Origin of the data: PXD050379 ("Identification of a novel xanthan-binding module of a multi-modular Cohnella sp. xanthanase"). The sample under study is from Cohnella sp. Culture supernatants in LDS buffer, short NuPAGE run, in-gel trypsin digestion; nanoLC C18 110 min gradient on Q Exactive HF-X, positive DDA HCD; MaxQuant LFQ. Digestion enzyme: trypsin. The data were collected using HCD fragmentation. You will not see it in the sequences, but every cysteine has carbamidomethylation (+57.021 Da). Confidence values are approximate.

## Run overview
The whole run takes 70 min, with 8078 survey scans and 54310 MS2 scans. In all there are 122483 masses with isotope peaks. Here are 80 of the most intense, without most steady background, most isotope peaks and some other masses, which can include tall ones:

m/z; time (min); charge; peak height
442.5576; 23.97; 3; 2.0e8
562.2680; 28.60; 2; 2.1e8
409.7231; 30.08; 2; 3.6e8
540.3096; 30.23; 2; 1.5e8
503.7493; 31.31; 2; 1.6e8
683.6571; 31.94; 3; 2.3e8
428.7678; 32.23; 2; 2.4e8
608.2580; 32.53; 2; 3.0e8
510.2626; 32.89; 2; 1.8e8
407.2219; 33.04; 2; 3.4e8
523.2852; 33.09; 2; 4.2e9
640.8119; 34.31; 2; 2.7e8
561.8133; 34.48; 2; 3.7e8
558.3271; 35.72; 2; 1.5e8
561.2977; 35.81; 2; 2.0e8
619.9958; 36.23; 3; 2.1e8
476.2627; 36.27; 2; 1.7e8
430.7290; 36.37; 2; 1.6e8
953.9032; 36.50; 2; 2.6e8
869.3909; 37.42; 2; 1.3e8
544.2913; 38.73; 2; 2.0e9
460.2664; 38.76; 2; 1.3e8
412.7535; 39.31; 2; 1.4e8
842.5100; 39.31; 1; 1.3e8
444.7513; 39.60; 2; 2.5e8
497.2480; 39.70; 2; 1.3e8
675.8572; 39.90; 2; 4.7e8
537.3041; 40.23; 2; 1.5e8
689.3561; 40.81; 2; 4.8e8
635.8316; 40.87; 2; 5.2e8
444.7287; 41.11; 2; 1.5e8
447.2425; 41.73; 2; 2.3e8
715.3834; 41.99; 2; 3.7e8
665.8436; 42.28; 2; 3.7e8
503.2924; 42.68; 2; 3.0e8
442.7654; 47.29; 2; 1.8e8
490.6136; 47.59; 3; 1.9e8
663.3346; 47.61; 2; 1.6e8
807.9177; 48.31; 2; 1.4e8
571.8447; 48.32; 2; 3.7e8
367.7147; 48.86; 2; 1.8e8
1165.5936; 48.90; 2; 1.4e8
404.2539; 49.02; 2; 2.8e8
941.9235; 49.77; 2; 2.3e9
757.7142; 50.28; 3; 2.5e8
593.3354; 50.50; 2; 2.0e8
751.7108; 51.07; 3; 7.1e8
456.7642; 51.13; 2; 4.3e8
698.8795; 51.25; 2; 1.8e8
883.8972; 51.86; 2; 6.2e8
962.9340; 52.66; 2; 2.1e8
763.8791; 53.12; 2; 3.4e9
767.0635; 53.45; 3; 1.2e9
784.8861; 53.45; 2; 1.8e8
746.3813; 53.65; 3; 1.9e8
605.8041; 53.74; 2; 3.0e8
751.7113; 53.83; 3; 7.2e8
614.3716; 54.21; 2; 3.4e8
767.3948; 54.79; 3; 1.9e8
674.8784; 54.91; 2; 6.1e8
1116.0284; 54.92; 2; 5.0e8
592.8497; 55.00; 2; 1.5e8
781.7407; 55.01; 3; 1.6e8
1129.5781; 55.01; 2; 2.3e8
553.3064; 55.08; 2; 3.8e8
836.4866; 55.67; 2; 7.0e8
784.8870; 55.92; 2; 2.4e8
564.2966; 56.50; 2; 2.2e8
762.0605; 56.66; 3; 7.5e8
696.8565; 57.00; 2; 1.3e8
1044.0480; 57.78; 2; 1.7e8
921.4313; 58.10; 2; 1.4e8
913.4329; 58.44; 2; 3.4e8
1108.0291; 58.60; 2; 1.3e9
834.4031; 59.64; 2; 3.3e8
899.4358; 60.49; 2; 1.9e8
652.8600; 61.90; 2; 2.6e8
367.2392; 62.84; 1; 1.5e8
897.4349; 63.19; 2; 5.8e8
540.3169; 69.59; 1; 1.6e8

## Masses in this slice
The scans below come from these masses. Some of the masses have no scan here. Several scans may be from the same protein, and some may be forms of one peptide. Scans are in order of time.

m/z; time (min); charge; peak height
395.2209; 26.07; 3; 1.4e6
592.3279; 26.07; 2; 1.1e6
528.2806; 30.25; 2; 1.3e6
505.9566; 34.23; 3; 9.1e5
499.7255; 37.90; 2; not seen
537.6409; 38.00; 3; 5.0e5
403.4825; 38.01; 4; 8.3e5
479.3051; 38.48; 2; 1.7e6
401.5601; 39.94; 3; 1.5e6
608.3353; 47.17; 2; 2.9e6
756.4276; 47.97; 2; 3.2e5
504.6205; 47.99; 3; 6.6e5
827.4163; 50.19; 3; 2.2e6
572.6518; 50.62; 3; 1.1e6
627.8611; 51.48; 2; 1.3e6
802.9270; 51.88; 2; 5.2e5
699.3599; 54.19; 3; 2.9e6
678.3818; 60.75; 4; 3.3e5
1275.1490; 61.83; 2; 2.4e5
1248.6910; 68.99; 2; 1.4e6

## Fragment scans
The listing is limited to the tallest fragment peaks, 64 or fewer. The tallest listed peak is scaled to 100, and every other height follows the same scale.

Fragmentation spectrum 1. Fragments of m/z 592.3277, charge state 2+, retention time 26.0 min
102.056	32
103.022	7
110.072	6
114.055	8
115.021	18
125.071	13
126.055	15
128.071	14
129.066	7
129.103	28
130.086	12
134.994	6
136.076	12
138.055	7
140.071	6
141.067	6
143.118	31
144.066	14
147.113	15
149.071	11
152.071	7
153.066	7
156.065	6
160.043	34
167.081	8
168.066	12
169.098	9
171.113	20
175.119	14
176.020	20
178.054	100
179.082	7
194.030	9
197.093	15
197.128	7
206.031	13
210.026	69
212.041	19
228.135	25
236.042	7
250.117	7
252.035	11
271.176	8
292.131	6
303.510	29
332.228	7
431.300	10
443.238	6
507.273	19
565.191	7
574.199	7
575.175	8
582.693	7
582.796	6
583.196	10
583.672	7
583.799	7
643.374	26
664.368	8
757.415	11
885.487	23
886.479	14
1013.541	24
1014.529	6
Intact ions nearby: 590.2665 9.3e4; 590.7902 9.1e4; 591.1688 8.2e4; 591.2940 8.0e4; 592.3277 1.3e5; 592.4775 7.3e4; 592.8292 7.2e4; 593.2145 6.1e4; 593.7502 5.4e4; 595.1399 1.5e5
Proposed peptide: GLGAGANPDVGKK
Estimated probability: 0.99
From: Cell division protein FtsZ (ftsZ, A0ABT6TJY6, Cohnella hashimotonis)
Fragment annotation: {"129.103": "y1-H2O", "130.086": "y1-NH3", "143.118": "a2", "147.113": "y1", "171.113": "b2", "228.135": "b3", "332.228": "y3", "431.300": "y4", "443.238": "y9++", "507.273": "y11++", "643.374": "y6", "757.415": "y7", "885.487": "y9", "1013.541": "y11"}

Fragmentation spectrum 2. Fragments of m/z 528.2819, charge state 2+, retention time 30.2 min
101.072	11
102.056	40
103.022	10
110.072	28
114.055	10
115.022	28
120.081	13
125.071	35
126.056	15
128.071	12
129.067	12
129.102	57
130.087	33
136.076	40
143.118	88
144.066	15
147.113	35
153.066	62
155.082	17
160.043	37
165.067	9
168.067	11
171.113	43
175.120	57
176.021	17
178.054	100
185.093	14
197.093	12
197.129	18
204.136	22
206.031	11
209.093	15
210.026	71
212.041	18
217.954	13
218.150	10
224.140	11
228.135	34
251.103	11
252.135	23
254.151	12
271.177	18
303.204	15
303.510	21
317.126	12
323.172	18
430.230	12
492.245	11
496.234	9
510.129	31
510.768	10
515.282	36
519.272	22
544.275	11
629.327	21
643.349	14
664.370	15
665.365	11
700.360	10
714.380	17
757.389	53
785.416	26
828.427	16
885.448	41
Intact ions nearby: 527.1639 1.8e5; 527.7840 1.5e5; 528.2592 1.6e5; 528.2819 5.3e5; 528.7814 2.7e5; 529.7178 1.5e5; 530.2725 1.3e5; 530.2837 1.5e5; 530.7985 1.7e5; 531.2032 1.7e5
Relative to scan 1, this peptide measures about 128.09 Da lighter. The peaks in common include scan 1's b2, b3 and y1. Moved by the same mass: that scan's y3 to 204.136 (y2 here), y4 to 303.204 (y3 here), y6 to 515.282 (y5 here), y7 to 629.327 (y6 here), y9 to 757.389 (y8 here).
Proposed peptide: GLGAGANPDVGK
Estimated probability: 0.99
From: Cell division protein FtsZ (ftsZ, A0ABT6TJY6, Cohnella hashimotonis)
Fragment annotation: {"129.102": "y1-H2O", "130.087": "y1-NH3", "143.118": "a2", "147.113": "y1", "171.113": "b2", "204.136": "y2", "228.135": "b3", "303.204": "y3", "515.282": "y5", "519.272": "prec-H2O++", "629.327": "y6", "700.360": "y7", "757.389": "y8", "828.427": "y9", "885.448": "y10"}

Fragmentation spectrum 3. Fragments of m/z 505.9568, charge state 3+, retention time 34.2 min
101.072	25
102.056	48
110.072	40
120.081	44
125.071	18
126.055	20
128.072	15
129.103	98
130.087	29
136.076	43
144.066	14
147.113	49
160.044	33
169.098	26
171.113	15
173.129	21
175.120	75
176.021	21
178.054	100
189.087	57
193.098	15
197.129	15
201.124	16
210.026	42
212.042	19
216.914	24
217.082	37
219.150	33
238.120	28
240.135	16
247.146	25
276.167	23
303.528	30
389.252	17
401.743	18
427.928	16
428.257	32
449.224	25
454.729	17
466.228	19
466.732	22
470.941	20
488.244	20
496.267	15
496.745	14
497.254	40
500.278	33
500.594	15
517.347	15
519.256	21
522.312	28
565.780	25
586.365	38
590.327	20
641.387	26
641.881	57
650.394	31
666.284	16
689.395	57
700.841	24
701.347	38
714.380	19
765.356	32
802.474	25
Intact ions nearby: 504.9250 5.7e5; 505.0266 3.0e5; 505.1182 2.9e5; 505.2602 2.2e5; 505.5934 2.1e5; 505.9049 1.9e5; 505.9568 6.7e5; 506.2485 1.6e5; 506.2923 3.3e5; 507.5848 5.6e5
Proposed peptide: SEQKLQIGDKLTR
Estimated probability: 0.99
From: Cell division protein FtsZ (ftsZ, A0ABT6TJY6, Cohnella hashimotonis)
Fragment annotation: {"101.072": "imm. Q", "102.056": "imm. E", "175.120": "y1", "189.087": "a2", "217.082": "b2", "276.167": "y2", "389.252": "y3", "401.743": "y7++", "500.278": "prec-NH3+++", "517.347": "y4", "522.312": "y9++", "586.365": "y10++", "641.387": "y11-H2O++", "641.881": "y11-NH3++", "650.394": "y11++", "689.395": "y6", "714.380": "b6", "802.474": "y7"}

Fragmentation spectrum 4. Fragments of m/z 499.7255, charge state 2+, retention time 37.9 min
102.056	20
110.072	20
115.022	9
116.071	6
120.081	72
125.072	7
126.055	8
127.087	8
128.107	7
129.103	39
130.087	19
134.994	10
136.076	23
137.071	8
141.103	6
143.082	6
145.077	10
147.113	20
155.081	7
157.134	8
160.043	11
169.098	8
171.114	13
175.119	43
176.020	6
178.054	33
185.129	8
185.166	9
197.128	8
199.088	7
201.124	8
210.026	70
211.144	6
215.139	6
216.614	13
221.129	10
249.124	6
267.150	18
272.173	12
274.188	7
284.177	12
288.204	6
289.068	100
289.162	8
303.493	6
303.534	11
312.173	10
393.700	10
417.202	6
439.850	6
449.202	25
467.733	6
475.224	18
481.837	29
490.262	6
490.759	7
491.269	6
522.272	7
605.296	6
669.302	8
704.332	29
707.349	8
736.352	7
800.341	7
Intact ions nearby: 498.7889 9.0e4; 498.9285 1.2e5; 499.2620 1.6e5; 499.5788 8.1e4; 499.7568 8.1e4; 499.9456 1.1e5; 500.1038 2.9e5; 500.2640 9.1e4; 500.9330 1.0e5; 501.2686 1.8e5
Proposed peptide: TPMM(ox)EAFR
Estimated probability: 0.95
From: Cell division protein FtsZ (ftsZ, A0ABT6TJY6, Cohnella hashimotonis)
Fragment annotation: {"102.056": "imm. E", "120.081": "imm. F", "171.114": "a2", "175.119": "y1", "417.202": "y7-CH4SO++", "449.202": "y7++", "522.272": "y4", "669.302": "y5", "800.341": "y6"}

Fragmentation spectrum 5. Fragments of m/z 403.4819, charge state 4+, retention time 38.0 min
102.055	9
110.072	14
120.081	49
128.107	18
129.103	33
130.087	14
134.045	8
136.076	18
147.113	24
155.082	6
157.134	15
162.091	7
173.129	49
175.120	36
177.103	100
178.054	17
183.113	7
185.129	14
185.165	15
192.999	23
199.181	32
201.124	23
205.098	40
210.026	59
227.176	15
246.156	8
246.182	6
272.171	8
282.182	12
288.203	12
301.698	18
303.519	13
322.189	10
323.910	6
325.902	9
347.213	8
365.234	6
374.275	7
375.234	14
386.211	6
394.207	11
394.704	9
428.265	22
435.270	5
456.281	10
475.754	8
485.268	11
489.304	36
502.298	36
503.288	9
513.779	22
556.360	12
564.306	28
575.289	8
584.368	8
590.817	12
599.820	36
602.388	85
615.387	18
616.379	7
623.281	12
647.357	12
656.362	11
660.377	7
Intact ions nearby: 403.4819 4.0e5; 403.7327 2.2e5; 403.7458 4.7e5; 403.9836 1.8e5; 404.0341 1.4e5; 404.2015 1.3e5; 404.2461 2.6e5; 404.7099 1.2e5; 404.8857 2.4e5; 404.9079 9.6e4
Proposed peptide: VTVIATGFEHKGPVR
Estimated probability: 0.99
From: Cell division protein FtsZ (ftsZ, A0ABT6TJY6, Cohnella hashimotonis)
Fragment annotation: {"102.055": "imm. E", "110.072": "imm. H", "120.081": "imm. F", "173.129": "a2", "175.120": "y1", "183.113": "b2-H2O", "201.124": "b2", "282.182": "b3-H2O", "347.213": "y6++", "428.265": "y4", "485.268": "y8++", "513.779": "y9++", "556.360": "y5", "564.306": "y10++", "590.817": "y11-H2O++", "599.820": "y11++", "647.357": "y12-H2O++", "656.362": "y12++"}

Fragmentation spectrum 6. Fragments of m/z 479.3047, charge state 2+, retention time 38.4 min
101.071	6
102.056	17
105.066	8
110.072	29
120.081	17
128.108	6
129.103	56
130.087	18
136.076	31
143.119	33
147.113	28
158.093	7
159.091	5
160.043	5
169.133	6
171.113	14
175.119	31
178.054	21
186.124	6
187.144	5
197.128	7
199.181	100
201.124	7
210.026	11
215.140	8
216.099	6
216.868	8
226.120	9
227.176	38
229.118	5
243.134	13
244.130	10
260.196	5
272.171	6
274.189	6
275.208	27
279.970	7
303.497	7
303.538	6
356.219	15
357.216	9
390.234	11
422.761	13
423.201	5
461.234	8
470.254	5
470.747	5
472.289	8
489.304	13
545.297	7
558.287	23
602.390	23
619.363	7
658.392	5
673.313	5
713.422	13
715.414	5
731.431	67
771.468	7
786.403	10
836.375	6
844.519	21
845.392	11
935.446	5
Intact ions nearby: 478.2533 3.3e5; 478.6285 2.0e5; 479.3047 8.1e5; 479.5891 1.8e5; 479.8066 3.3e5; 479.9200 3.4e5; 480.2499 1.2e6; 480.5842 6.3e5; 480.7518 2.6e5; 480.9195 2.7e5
Proposed peptide: LLEIVDKK
Estimated probability: 0.99
From: Cell division protein FtsZ (ftsZ, A0ABT6TJY6, Cohnella hashimotonis)
Fragment annotation: {"102.056": "imm. E", "129.103": "y1-H2O", "130.087": "y1-NH3", "147.113": "y1", "199.181": "a2", "215.140": "LE-CO internal", "227.176": "b2", "243.134": "LE internal", "244.130": "DK internal", "275.208": "y2", "356.219": "b3", "357.216": "y6-H2O++", "390.234": "y3", "422.761": "y7++", "489.304": "y4", "602.390": "y5", "713.422": "y6-H2O", "731.431": "y6", "844.519": "y7"}

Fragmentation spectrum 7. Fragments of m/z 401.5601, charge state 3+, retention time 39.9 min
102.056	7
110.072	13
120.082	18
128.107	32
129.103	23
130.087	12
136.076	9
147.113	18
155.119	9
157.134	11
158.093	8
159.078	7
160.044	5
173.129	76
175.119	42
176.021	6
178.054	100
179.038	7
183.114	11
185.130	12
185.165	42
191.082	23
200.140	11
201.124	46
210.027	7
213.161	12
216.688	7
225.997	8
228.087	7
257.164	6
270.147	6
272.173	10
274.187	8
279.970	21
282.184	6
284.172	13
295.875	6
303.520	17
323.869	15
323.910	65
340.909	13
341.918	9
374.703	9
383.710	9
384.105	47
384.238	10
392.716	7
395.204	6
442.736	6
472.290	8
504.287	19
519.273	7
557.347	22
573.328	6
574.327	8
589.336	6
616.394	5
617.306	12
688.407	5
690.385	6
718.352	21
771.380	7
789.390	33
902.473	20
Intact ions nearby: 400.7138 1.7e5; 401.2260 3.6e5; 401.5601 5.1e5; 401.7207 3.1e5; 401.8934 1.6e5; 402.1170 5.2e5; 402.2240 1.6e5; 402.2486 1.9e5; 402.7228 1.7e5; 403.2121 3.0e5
Proposed peptide: VTVIATGFEHK at M+1
Estimated probability: 0.99
From: Cell division protein FtsZ (ftsZ, A0ABT6TJY6, Cohnella hashimotonis)
Fragment annotation: {"102.056": "imm. E", "110.072": "imm. H", "120.082": "imm. F", "129.103": "y1-H2O", "130.087": "y1-NH3", "147.113": "y1", "173.129": "a2", "183.114": "b2-H2O", "201.124": "b2", "282.184": "b3-H2O", "284.172": "y2", "395.204": "y3-H2O", "442.736": "y8-H2O++", "519.273": "b10-H2O++", "617.306": "y5", "718.352": "y6", "771.380": "y7-H2O", "789.390": "y7", "902.473": "y8"}

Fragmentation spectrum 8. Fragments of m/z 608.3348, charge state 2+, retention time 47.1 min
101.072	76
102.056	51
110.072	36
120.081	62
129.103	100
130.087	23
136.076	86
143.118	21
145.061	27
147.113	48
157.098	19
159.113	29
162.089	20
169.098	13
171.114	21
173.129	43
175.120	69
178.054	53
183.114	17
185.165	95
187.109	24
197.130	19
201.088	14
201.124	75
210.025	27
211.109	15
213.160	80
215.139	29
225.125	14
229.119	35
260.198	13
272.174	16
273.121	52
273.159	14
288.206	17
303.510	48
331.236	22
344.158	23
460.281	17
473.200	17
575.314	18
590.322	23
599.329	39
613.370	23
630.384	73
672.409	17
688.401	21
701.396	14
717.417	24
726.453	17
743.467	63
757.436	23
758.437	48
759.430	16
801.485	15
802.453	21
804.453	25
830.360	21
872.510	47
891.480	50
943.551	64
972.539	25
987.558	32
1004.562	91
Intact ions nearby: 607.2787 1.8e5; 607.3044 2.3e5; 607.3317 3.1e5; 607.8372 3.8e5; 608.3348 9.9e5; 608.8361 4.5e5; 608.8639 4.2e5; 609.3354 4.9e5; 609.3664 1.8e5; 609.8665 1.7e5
Proposed peptide: SGQAELGIEALK
Estimated probability: 0.99
From: Cell division protein FtsZ (ftsZ, A0ABT6TJY6, Cohnella hashimotonis)
Fragment annotation: {"101.072": "imm. Q", "102.056": "imm. E", "129.103": "y1-H2O", "130.087": "y1-NH3", "145.061": "b2", "147.113": "y1", "260.198": "y2", "273.121": "b3", "331.236": "y3", "344.158": "b4", "460.281": "y4", "473.200": "b5", "599.329": "prec-H2O++", "630.384": "y6", "743.467": "y7", "872.510": "y8", "943.551": "y9"}

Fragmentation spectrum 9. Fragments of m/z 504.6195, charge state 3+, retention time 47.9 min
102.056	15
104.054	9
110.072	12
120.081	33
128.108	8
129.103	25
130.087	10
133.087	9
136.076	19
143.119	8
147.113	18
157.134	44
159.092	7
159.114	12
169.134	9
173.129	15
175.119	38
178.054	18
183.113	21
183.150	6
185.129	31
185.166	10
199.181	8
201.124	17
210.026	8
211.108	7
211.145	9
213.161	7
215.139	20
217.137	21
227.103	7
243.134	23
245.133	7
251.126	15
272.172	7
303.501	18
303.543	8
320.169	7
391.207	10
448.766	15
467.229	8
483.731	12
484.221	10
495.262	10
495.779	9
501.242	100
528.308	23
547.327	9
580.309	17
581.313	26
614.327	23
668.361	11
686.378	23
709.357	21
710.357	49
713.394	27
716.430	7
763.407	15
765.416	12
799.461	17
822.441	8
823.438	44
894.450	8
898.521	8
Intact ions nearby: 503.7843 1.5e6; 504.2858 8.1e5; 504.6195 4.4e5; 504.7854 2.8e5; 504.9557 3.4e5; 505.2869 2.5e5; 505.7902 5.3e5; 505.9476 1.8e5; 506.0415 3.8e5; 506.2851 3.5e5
Proposed peptide: EKVDTLIVIPNDR
Estimated probability: 0.90
From: Cell division protein FtsZ (ftsZ, A0ABT6TJY6, Cohnella hashimotonis)
Fragment annotation: {"102.056": "a1", "175.119": "y1", "251.126": "y4++", "484.221": "y4-NH3", "501.242": "y4", "614.327": "y5", "668.361": "b6-H2O", "686.378": "b6", "713.394": "y6", "799.461": "b7", "898.521": "b8"}

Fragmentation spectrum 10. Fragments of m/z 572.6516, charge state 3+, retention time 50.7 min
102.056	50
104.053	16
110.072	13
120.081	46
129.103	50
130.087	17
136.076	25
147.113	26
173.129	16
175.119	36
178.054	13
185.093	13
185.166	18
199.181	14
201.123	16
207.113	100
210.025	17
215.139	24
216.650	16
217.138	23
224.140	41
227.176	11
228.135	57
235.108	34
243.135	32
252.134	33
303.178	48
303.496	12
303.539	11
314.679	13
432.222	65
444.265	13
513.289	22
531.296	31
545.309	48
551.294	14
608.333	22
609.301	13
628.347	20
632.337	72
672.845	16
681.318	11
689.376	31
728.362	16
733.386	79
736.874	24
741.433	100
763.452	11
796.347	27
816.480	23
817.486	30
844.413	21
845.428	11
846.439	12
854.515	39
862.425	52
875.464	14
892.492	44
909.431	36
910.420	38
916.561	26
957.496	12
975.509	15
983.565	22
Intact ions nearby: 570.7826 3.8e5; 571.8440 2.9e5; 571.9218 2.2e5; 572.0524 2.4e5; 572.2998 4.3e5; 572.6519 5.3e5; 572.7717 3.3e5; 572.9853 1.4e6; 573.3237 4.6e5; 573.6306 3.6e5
Proposed peptide: KAIMSPLLETSIEGAR
Estimated probability: 0.99
From: Cell division protein FtsZ (ftsZ, A0ABT6TJY6, Cohnella hashimotonis)
Fragment annotation: {"102.056": "imm. E", "104.053": "imm. M", "175.119": "y1", "303.178": "y3", "314.679": "b6++", "432.222": "y4", "444.265": "b4", "513.289": "b5-H2O", "531.296": "b5", "545.309": "y5", "628.347": "b6", "632.337": "y6", "733.386": "y7", "741.433": "b7", "844.413": "y8-H2O", "854.515": "b8", "862.425": "y8", "957.496": "y9-H2O", "975.509": "y9", "983.565": "b9"}

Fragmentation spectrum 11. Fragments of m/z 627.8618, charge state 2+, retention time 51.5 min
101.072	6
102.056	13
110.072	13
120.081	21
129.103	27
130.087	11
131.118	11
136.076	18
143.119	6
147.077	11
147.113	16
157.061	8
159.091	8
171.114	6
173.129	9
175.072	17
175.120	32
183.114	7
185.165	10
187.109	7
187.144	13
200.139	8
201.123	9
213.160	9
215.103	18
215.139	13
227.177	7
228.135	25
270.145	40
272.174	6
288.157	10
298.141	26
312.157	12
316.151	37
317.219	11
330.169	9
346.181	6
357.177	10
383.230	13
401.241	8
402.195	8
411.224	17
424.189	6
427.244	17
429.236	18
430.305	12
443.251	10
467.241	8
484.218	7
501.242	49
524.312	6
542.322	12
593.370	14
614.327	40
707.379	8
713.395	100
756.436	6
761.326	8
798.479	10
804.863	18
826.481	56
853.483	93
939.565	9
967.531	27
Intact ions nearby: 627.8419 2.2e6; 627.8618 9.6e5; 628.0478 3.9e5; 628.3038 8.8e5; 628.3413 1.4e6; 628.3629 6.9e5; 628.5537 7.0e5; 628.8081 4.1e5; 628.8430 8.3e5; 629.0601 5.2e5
Compared with scan 9, this peptide measures about 257.13 Da lighter. Recurring here: that scan's y1, y4, y5 and y6. Moved by the same mass: that scan's b7 to 542.322 (b5 here).
Proposed peptide: VDTLIVIPNDR
Estimated probability: 0.99
From: Cell division protein FtsZ (ftsZ, A0ABT6TJY6, Cohnella hashimotonis)
Fragment annotation: {"175.120": "y1", "185.165": "IV-CO internal", "187.109": "a2", "187.144": "TL-CO internal", "213.160": "IV internal", "215.103": "b2", "215.139": "TL internal", "227.177": "LI internal", "288.157": "a3", "298.141": "b3-H2O", "312.157": "DTL-H2O internal", "316.151": "b3", "330.169": "DTL internal", "401.241": "a4", "411.224": "b4-H2O", "429.236": "b4", "443.251": "DTLI internal", "484.218": "y4-NH3", "501.242": "y4", "524.312": "b5-H2O", "542.322": "b5", "614.327": "y5", "713.395": "y6", "826.481": "y7", "939.565": "y8"}
Further peaks fit a co-eluting peptide: SSLNPYYLGLK, charge 2, m/z 627.84; its peaks: y1 147.113, b2 175.072, y3 317.219, y4 430.305, y5 593.370, y6 756.436, y7 853.483, y8 967.531

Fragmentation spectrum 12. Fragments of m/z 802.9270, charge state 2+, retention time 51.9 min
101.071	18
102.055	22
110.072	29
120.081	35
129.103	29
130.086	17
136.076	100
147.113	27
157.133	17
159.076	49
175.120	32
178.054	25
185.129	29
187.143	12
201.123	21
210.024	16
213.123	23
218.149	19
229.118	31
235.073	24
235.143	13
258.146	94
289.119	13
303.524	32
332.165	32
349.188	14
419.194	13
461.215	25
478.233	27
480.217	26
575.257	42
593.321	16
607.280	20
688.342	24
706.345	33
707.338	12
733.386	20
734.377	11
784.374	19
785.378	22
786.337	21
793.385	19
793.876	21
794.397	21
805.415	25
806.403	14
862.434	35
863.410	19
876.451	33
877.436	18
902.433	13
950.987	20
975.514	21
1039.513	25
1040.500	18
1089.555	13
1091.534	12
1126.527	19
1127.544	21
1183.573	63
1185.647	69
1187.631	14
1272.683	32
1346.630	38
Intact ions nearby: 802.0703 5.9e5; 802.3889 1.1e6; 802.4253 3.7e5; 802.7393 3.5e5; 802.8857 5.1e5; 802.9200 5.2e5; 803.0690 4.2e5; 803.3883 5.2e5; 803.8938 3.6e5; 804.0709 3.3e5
Proposed peptide: AIM(ox)SPLLETSIEGAR at M+1
Estimated probability: 0.99
From: Cell division protein FtsZ (ftsZ, A0ABT6TJY6, Cohnella hashimotonis)
Fragment annotation: {"102.055": "imm. E", "157.133": "a2", "175.120": "y1", "185.129": "b2", "332.165": "b3", "419.194": "b4", "733.386": "y7", "862.434": "y8", "975.514": "y9", "1185.647": "y11", "1272.683": "y12"}

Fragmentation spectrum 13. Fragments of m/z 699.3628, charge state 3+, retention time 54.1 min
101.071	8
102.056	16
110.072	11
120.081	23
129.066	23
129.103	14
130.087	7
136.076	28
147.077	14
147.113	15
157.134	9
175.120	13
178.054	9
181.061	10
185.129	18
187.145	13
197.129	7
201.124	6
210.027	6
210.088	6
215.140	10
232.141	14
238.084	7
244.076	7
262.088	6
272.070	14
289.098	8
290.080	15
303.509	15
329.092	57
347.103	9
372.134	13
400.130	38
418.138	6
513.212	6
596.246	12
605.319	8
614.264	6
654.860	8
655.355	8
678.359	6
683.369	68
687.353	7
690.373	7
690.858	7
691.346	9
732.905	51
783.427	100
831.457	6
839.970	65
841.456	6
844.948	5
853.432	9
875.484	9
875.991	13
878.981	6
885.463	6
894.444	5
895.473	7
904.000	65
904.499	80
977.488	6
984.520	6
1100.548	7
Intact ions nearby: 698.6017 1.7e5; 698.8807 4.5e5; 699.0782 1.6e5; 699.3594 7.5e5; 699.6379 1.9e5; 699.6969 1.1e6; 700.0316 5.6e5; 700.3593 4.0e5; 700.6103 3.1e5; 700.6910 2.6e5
Proposed peptide: ECGALTVGVVTRPFTFEGR
Estimated probability: 0.99
From: Cell division protein FtsZ (ftsZ, A0ABT6TJY6, Cohnella hashimotonis)
Fragment annotation: {"101.071": "GA-CO internal", "102.056": "a1", "120.081": "imm. F", "129.066": "GA internal", "157.134": "AL-CO internal", "175.120": "y1", "185.129": "AL internal", "187.145": "LT-CO internal", "197.129": "LT-H2O internal", "201.124": "TV internal", "215.140": "LT internal", "232.141": "y2", "262.088": "a2", "272.070": "b2-H2O", "289.098": "CGA internal", "290.080": "b2", "329.092": "b3-H2O", "347.103": "b3", "400.130": "b4-H2O", "418.138": "b4", "513.212": "b5-H2O", "605.319": "y10++", "614.264": "b6-H2O", "654.860": "y11++", "655.355": "y11++ 13C", "683.369": "y12++", "732.905": "y13++", "783.427": "y14++", "831.457": "y15-NH3++", "839.970": "y15++", "853.432": "y7", "875.484": "y16++", "875.991": "y16++ 13C", "904.000": "y17++", "904.499": "y17++ 13C"}

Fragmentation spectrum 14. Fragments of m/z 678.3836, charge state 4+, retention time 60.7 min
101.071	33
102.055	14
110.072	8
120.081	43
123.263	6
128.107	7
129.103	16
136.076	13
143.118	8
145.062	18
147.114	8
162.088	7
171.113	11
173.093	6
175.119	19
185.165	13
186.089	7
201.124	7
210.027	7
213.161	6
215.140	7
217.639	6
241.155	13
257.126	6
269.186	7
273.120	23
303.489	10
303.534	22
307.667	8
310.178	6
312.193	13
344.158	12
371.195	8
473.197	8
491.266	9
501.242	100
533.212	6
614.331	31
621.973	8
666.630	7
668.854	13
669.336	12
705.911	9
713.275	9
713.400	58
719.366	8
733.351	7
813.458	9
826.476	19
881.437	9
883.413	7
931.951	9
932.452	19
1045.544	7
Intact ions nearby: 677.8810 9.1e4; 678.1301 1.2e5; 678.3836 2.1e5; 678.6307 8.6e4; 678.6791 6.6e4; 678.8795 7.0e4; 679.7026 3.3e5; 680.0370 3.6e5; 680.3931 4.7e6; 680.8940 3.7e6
Proposed peptide: SGQAELGIEALKEKVDTLIVIPNDR at M+2
Estimated probability: 0.90
From: Cell division protein FtsZ (ftsZ, A0ABT6TJY6, Cohnella hashimotonis)
Fragment annotation: {"101.071": "imm. Q", "102.055": "imm. E", "145.062": "b2", "175.119": "y1", "257.126": "GQA internal", "273.120": "b3", "307.667": "y5++", "344.158": "b4", "371.195": "AELG internal", "473.197": "b5", "501.242": "y4", "614.331": "y5", "713.400": "y6", "826.476": "y7"}

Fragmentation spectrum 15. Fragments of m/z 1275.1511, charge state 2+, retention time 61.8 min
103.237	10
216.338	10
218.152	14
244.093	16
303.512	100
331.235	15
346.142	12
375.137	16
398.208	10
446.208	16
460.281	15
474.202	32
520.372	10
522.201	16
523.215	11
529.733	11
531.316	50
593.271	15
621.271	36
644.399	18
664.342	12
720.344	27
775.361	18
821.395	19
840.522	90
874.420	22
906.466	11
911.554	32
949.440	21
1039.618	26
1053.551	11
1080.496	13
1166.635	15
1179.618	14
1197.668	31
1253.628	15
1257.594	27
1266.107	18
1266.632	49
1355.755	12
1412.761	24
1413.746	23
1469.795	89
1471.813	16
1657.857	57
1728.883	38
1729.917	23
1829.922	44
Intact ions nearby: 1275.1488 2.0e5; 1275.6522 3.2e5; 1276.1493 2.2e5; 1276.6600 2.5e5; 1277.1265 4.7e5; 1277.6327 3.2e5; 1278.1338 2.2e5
Proposed peptide: GADMVFVTAGMGGGTGTGAAPVIAELAK
Estimated probability: 0.99
From: Cell division protein FtsZ (ftsZ, A0ABT6TJY6, Cohnella hashimotonis)
Fragment annotation: {"218.152": "y2", "244.093": "b3", "331.235": "y3", "346.142": "DMV internal", "375.137": "b4", "446.208": "a5", "460.281": "y4", "474.202": "b5", "531.316": "y5", "621.271": "b6", "644.399": "y6", "720.344": "b7", "821.395": "b8", "840.522": "y8", "874.420": "b9-H2O", "906.466": "y21-H2O++", "911.554": "y9", "949.440": "b10", "1039.618": "y11", "1080.496": "b11", "1197.668": "y13", "1266.632": "prec-NH3++", "1355.755": "y15", "1412.761": "y16", "1469.795": "y17", "1657.857": "y19", "1728.883": "y20", "1829.922": "y21"}

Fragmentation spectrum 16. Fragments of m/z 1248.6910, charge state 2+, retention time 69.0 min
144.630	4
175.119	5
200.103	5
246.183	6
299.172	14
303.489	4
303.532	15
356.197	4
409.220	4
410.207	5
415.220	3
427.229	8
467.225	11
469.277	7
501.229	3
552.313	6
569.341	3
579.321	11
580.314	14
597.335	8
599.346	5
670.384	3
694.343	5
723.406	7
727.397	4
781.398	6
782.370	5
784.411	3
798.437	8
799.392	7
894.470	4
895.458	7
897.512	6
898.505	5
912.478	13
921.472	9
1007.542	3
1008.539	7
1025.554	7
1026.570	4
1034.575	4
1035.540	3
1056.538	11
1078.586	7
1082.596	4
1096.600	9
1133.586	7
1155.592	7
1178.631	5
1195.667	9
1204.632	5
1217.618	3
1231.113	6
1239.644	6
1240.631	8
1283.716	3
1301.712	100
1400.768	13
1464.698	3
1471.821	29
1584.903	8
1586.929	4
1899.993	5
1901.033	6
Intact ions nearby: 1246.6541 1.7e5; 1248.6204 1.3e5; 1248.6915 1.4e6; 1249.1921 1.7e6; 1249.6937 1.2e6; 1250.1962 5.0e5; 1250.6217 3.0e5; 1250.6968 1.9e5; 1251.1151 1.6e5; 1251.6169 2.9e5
Proposed peptide: QAVQGISDLIAVPGLINLDFADVK
Estimated probability: 0.99
From: Cell division protein FtsZ (ftsZ, A0ABT6TJY6, Cohnella hashimotonis)
Fragment annotation: {"200.103": "b2", "246.183": "y2", "299.172": "b3", "409.220": "b4-H2O", "410.207": "b4-NH3", "415.220": "y4-NH3", "427.229": "b4", "467.225": "b5-NH3", "569.341": "a6", "579.321": "y5", "580.314": "b6-NH3", "597.335": "b6", "694.343": "y6", "727.397": "y14-H2O++", "781.398": "b8-H2O", "782.370": "b8-NH3", "799.392": "b8", "894.470": "b9-H2O", "895.458": "b9-NH3", "898.505": "y17-NH3++", "912.478": "b9", "921.472": "y8", "1007.542": "b10-H2O", "1008.539": "b10-NH3", "1025.554": "b10", "1026.570": "y20-H2O++", "1078.586": "b11-H2O", "1096.600": "b11", "1178.631": "b12-NH3", "1195.667": "b12", "1283.716": "y12-H2O", "1301.712": "y12", "1400.768": "y13", "1471.821": "y14", "1584.903": "y15", "1901.033": "b19-NH3"}

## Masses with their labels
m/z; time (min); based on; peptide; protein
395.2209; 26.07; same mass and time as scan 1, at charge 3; GLGAGANPDVGKK; ftsZ
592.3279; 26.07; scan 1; GLGAGANPDVGKK; ftsZ
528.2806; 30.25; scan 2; GLGAGANPDVGK; ftsZ
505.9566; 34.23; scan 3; SEQKLQIGDKLTR; ftsZ
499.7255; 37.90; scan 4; TPMM(ox)EAFR; ftsZ
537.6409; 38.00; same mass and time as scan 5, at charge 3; VTVIATGFEHKGPVR; ftsZ
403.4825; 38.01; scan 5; VTVIATGFEHKGPVR; ftsZ
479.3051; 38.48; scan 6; LLEIVDKK; ftsZ
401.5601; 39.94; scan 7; VTVIATGFEHK at M+1; ftsZ
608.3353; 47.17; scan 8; SGQAELGIEALK; ftsZ
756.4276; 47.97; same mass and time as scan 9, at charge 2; EKVDTLIVIPNDR; ftsZ
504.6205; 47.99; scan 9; EKVDTLIVIPNDR; ftsZ
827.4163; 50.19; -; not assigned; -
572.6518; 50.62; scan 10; KAIMSPLLETSIEGAR; ftsZ
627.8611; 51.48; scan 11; VDTLIVIPNDR; ftsZ
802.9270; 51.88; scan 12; AIM(ox)SPLLETSIEGAR at M+1; ftsZ
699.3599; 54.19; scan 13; ECGALTVGVVTRPFTFEGR; ftsZ
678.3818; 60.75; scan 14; SGQAELGIEALKEKVDTLIVIPNDR at M+2; ftsZ
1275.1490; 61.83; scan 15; GADMVFVTAGMGGGTGTGAAPVIAELAK; ftsZ
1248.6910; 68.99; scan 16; QAVQGISDLIAVPGLINLDFADVK; ftsZ

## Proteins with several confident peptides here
- Scans 1, 2, 3, 4, 5, 6, 7, 8, 9, 10, 11, 12, 13, 14, 15 and 16: 16 peptides of Cell division protein FtsZ (ftsZ, A0ABT6TJY6, Cohnella hashimotonis). These scans cover residues 55-80, 95-141, 144-184, 192-215, 243-258 and 308-322 of its 377 residues.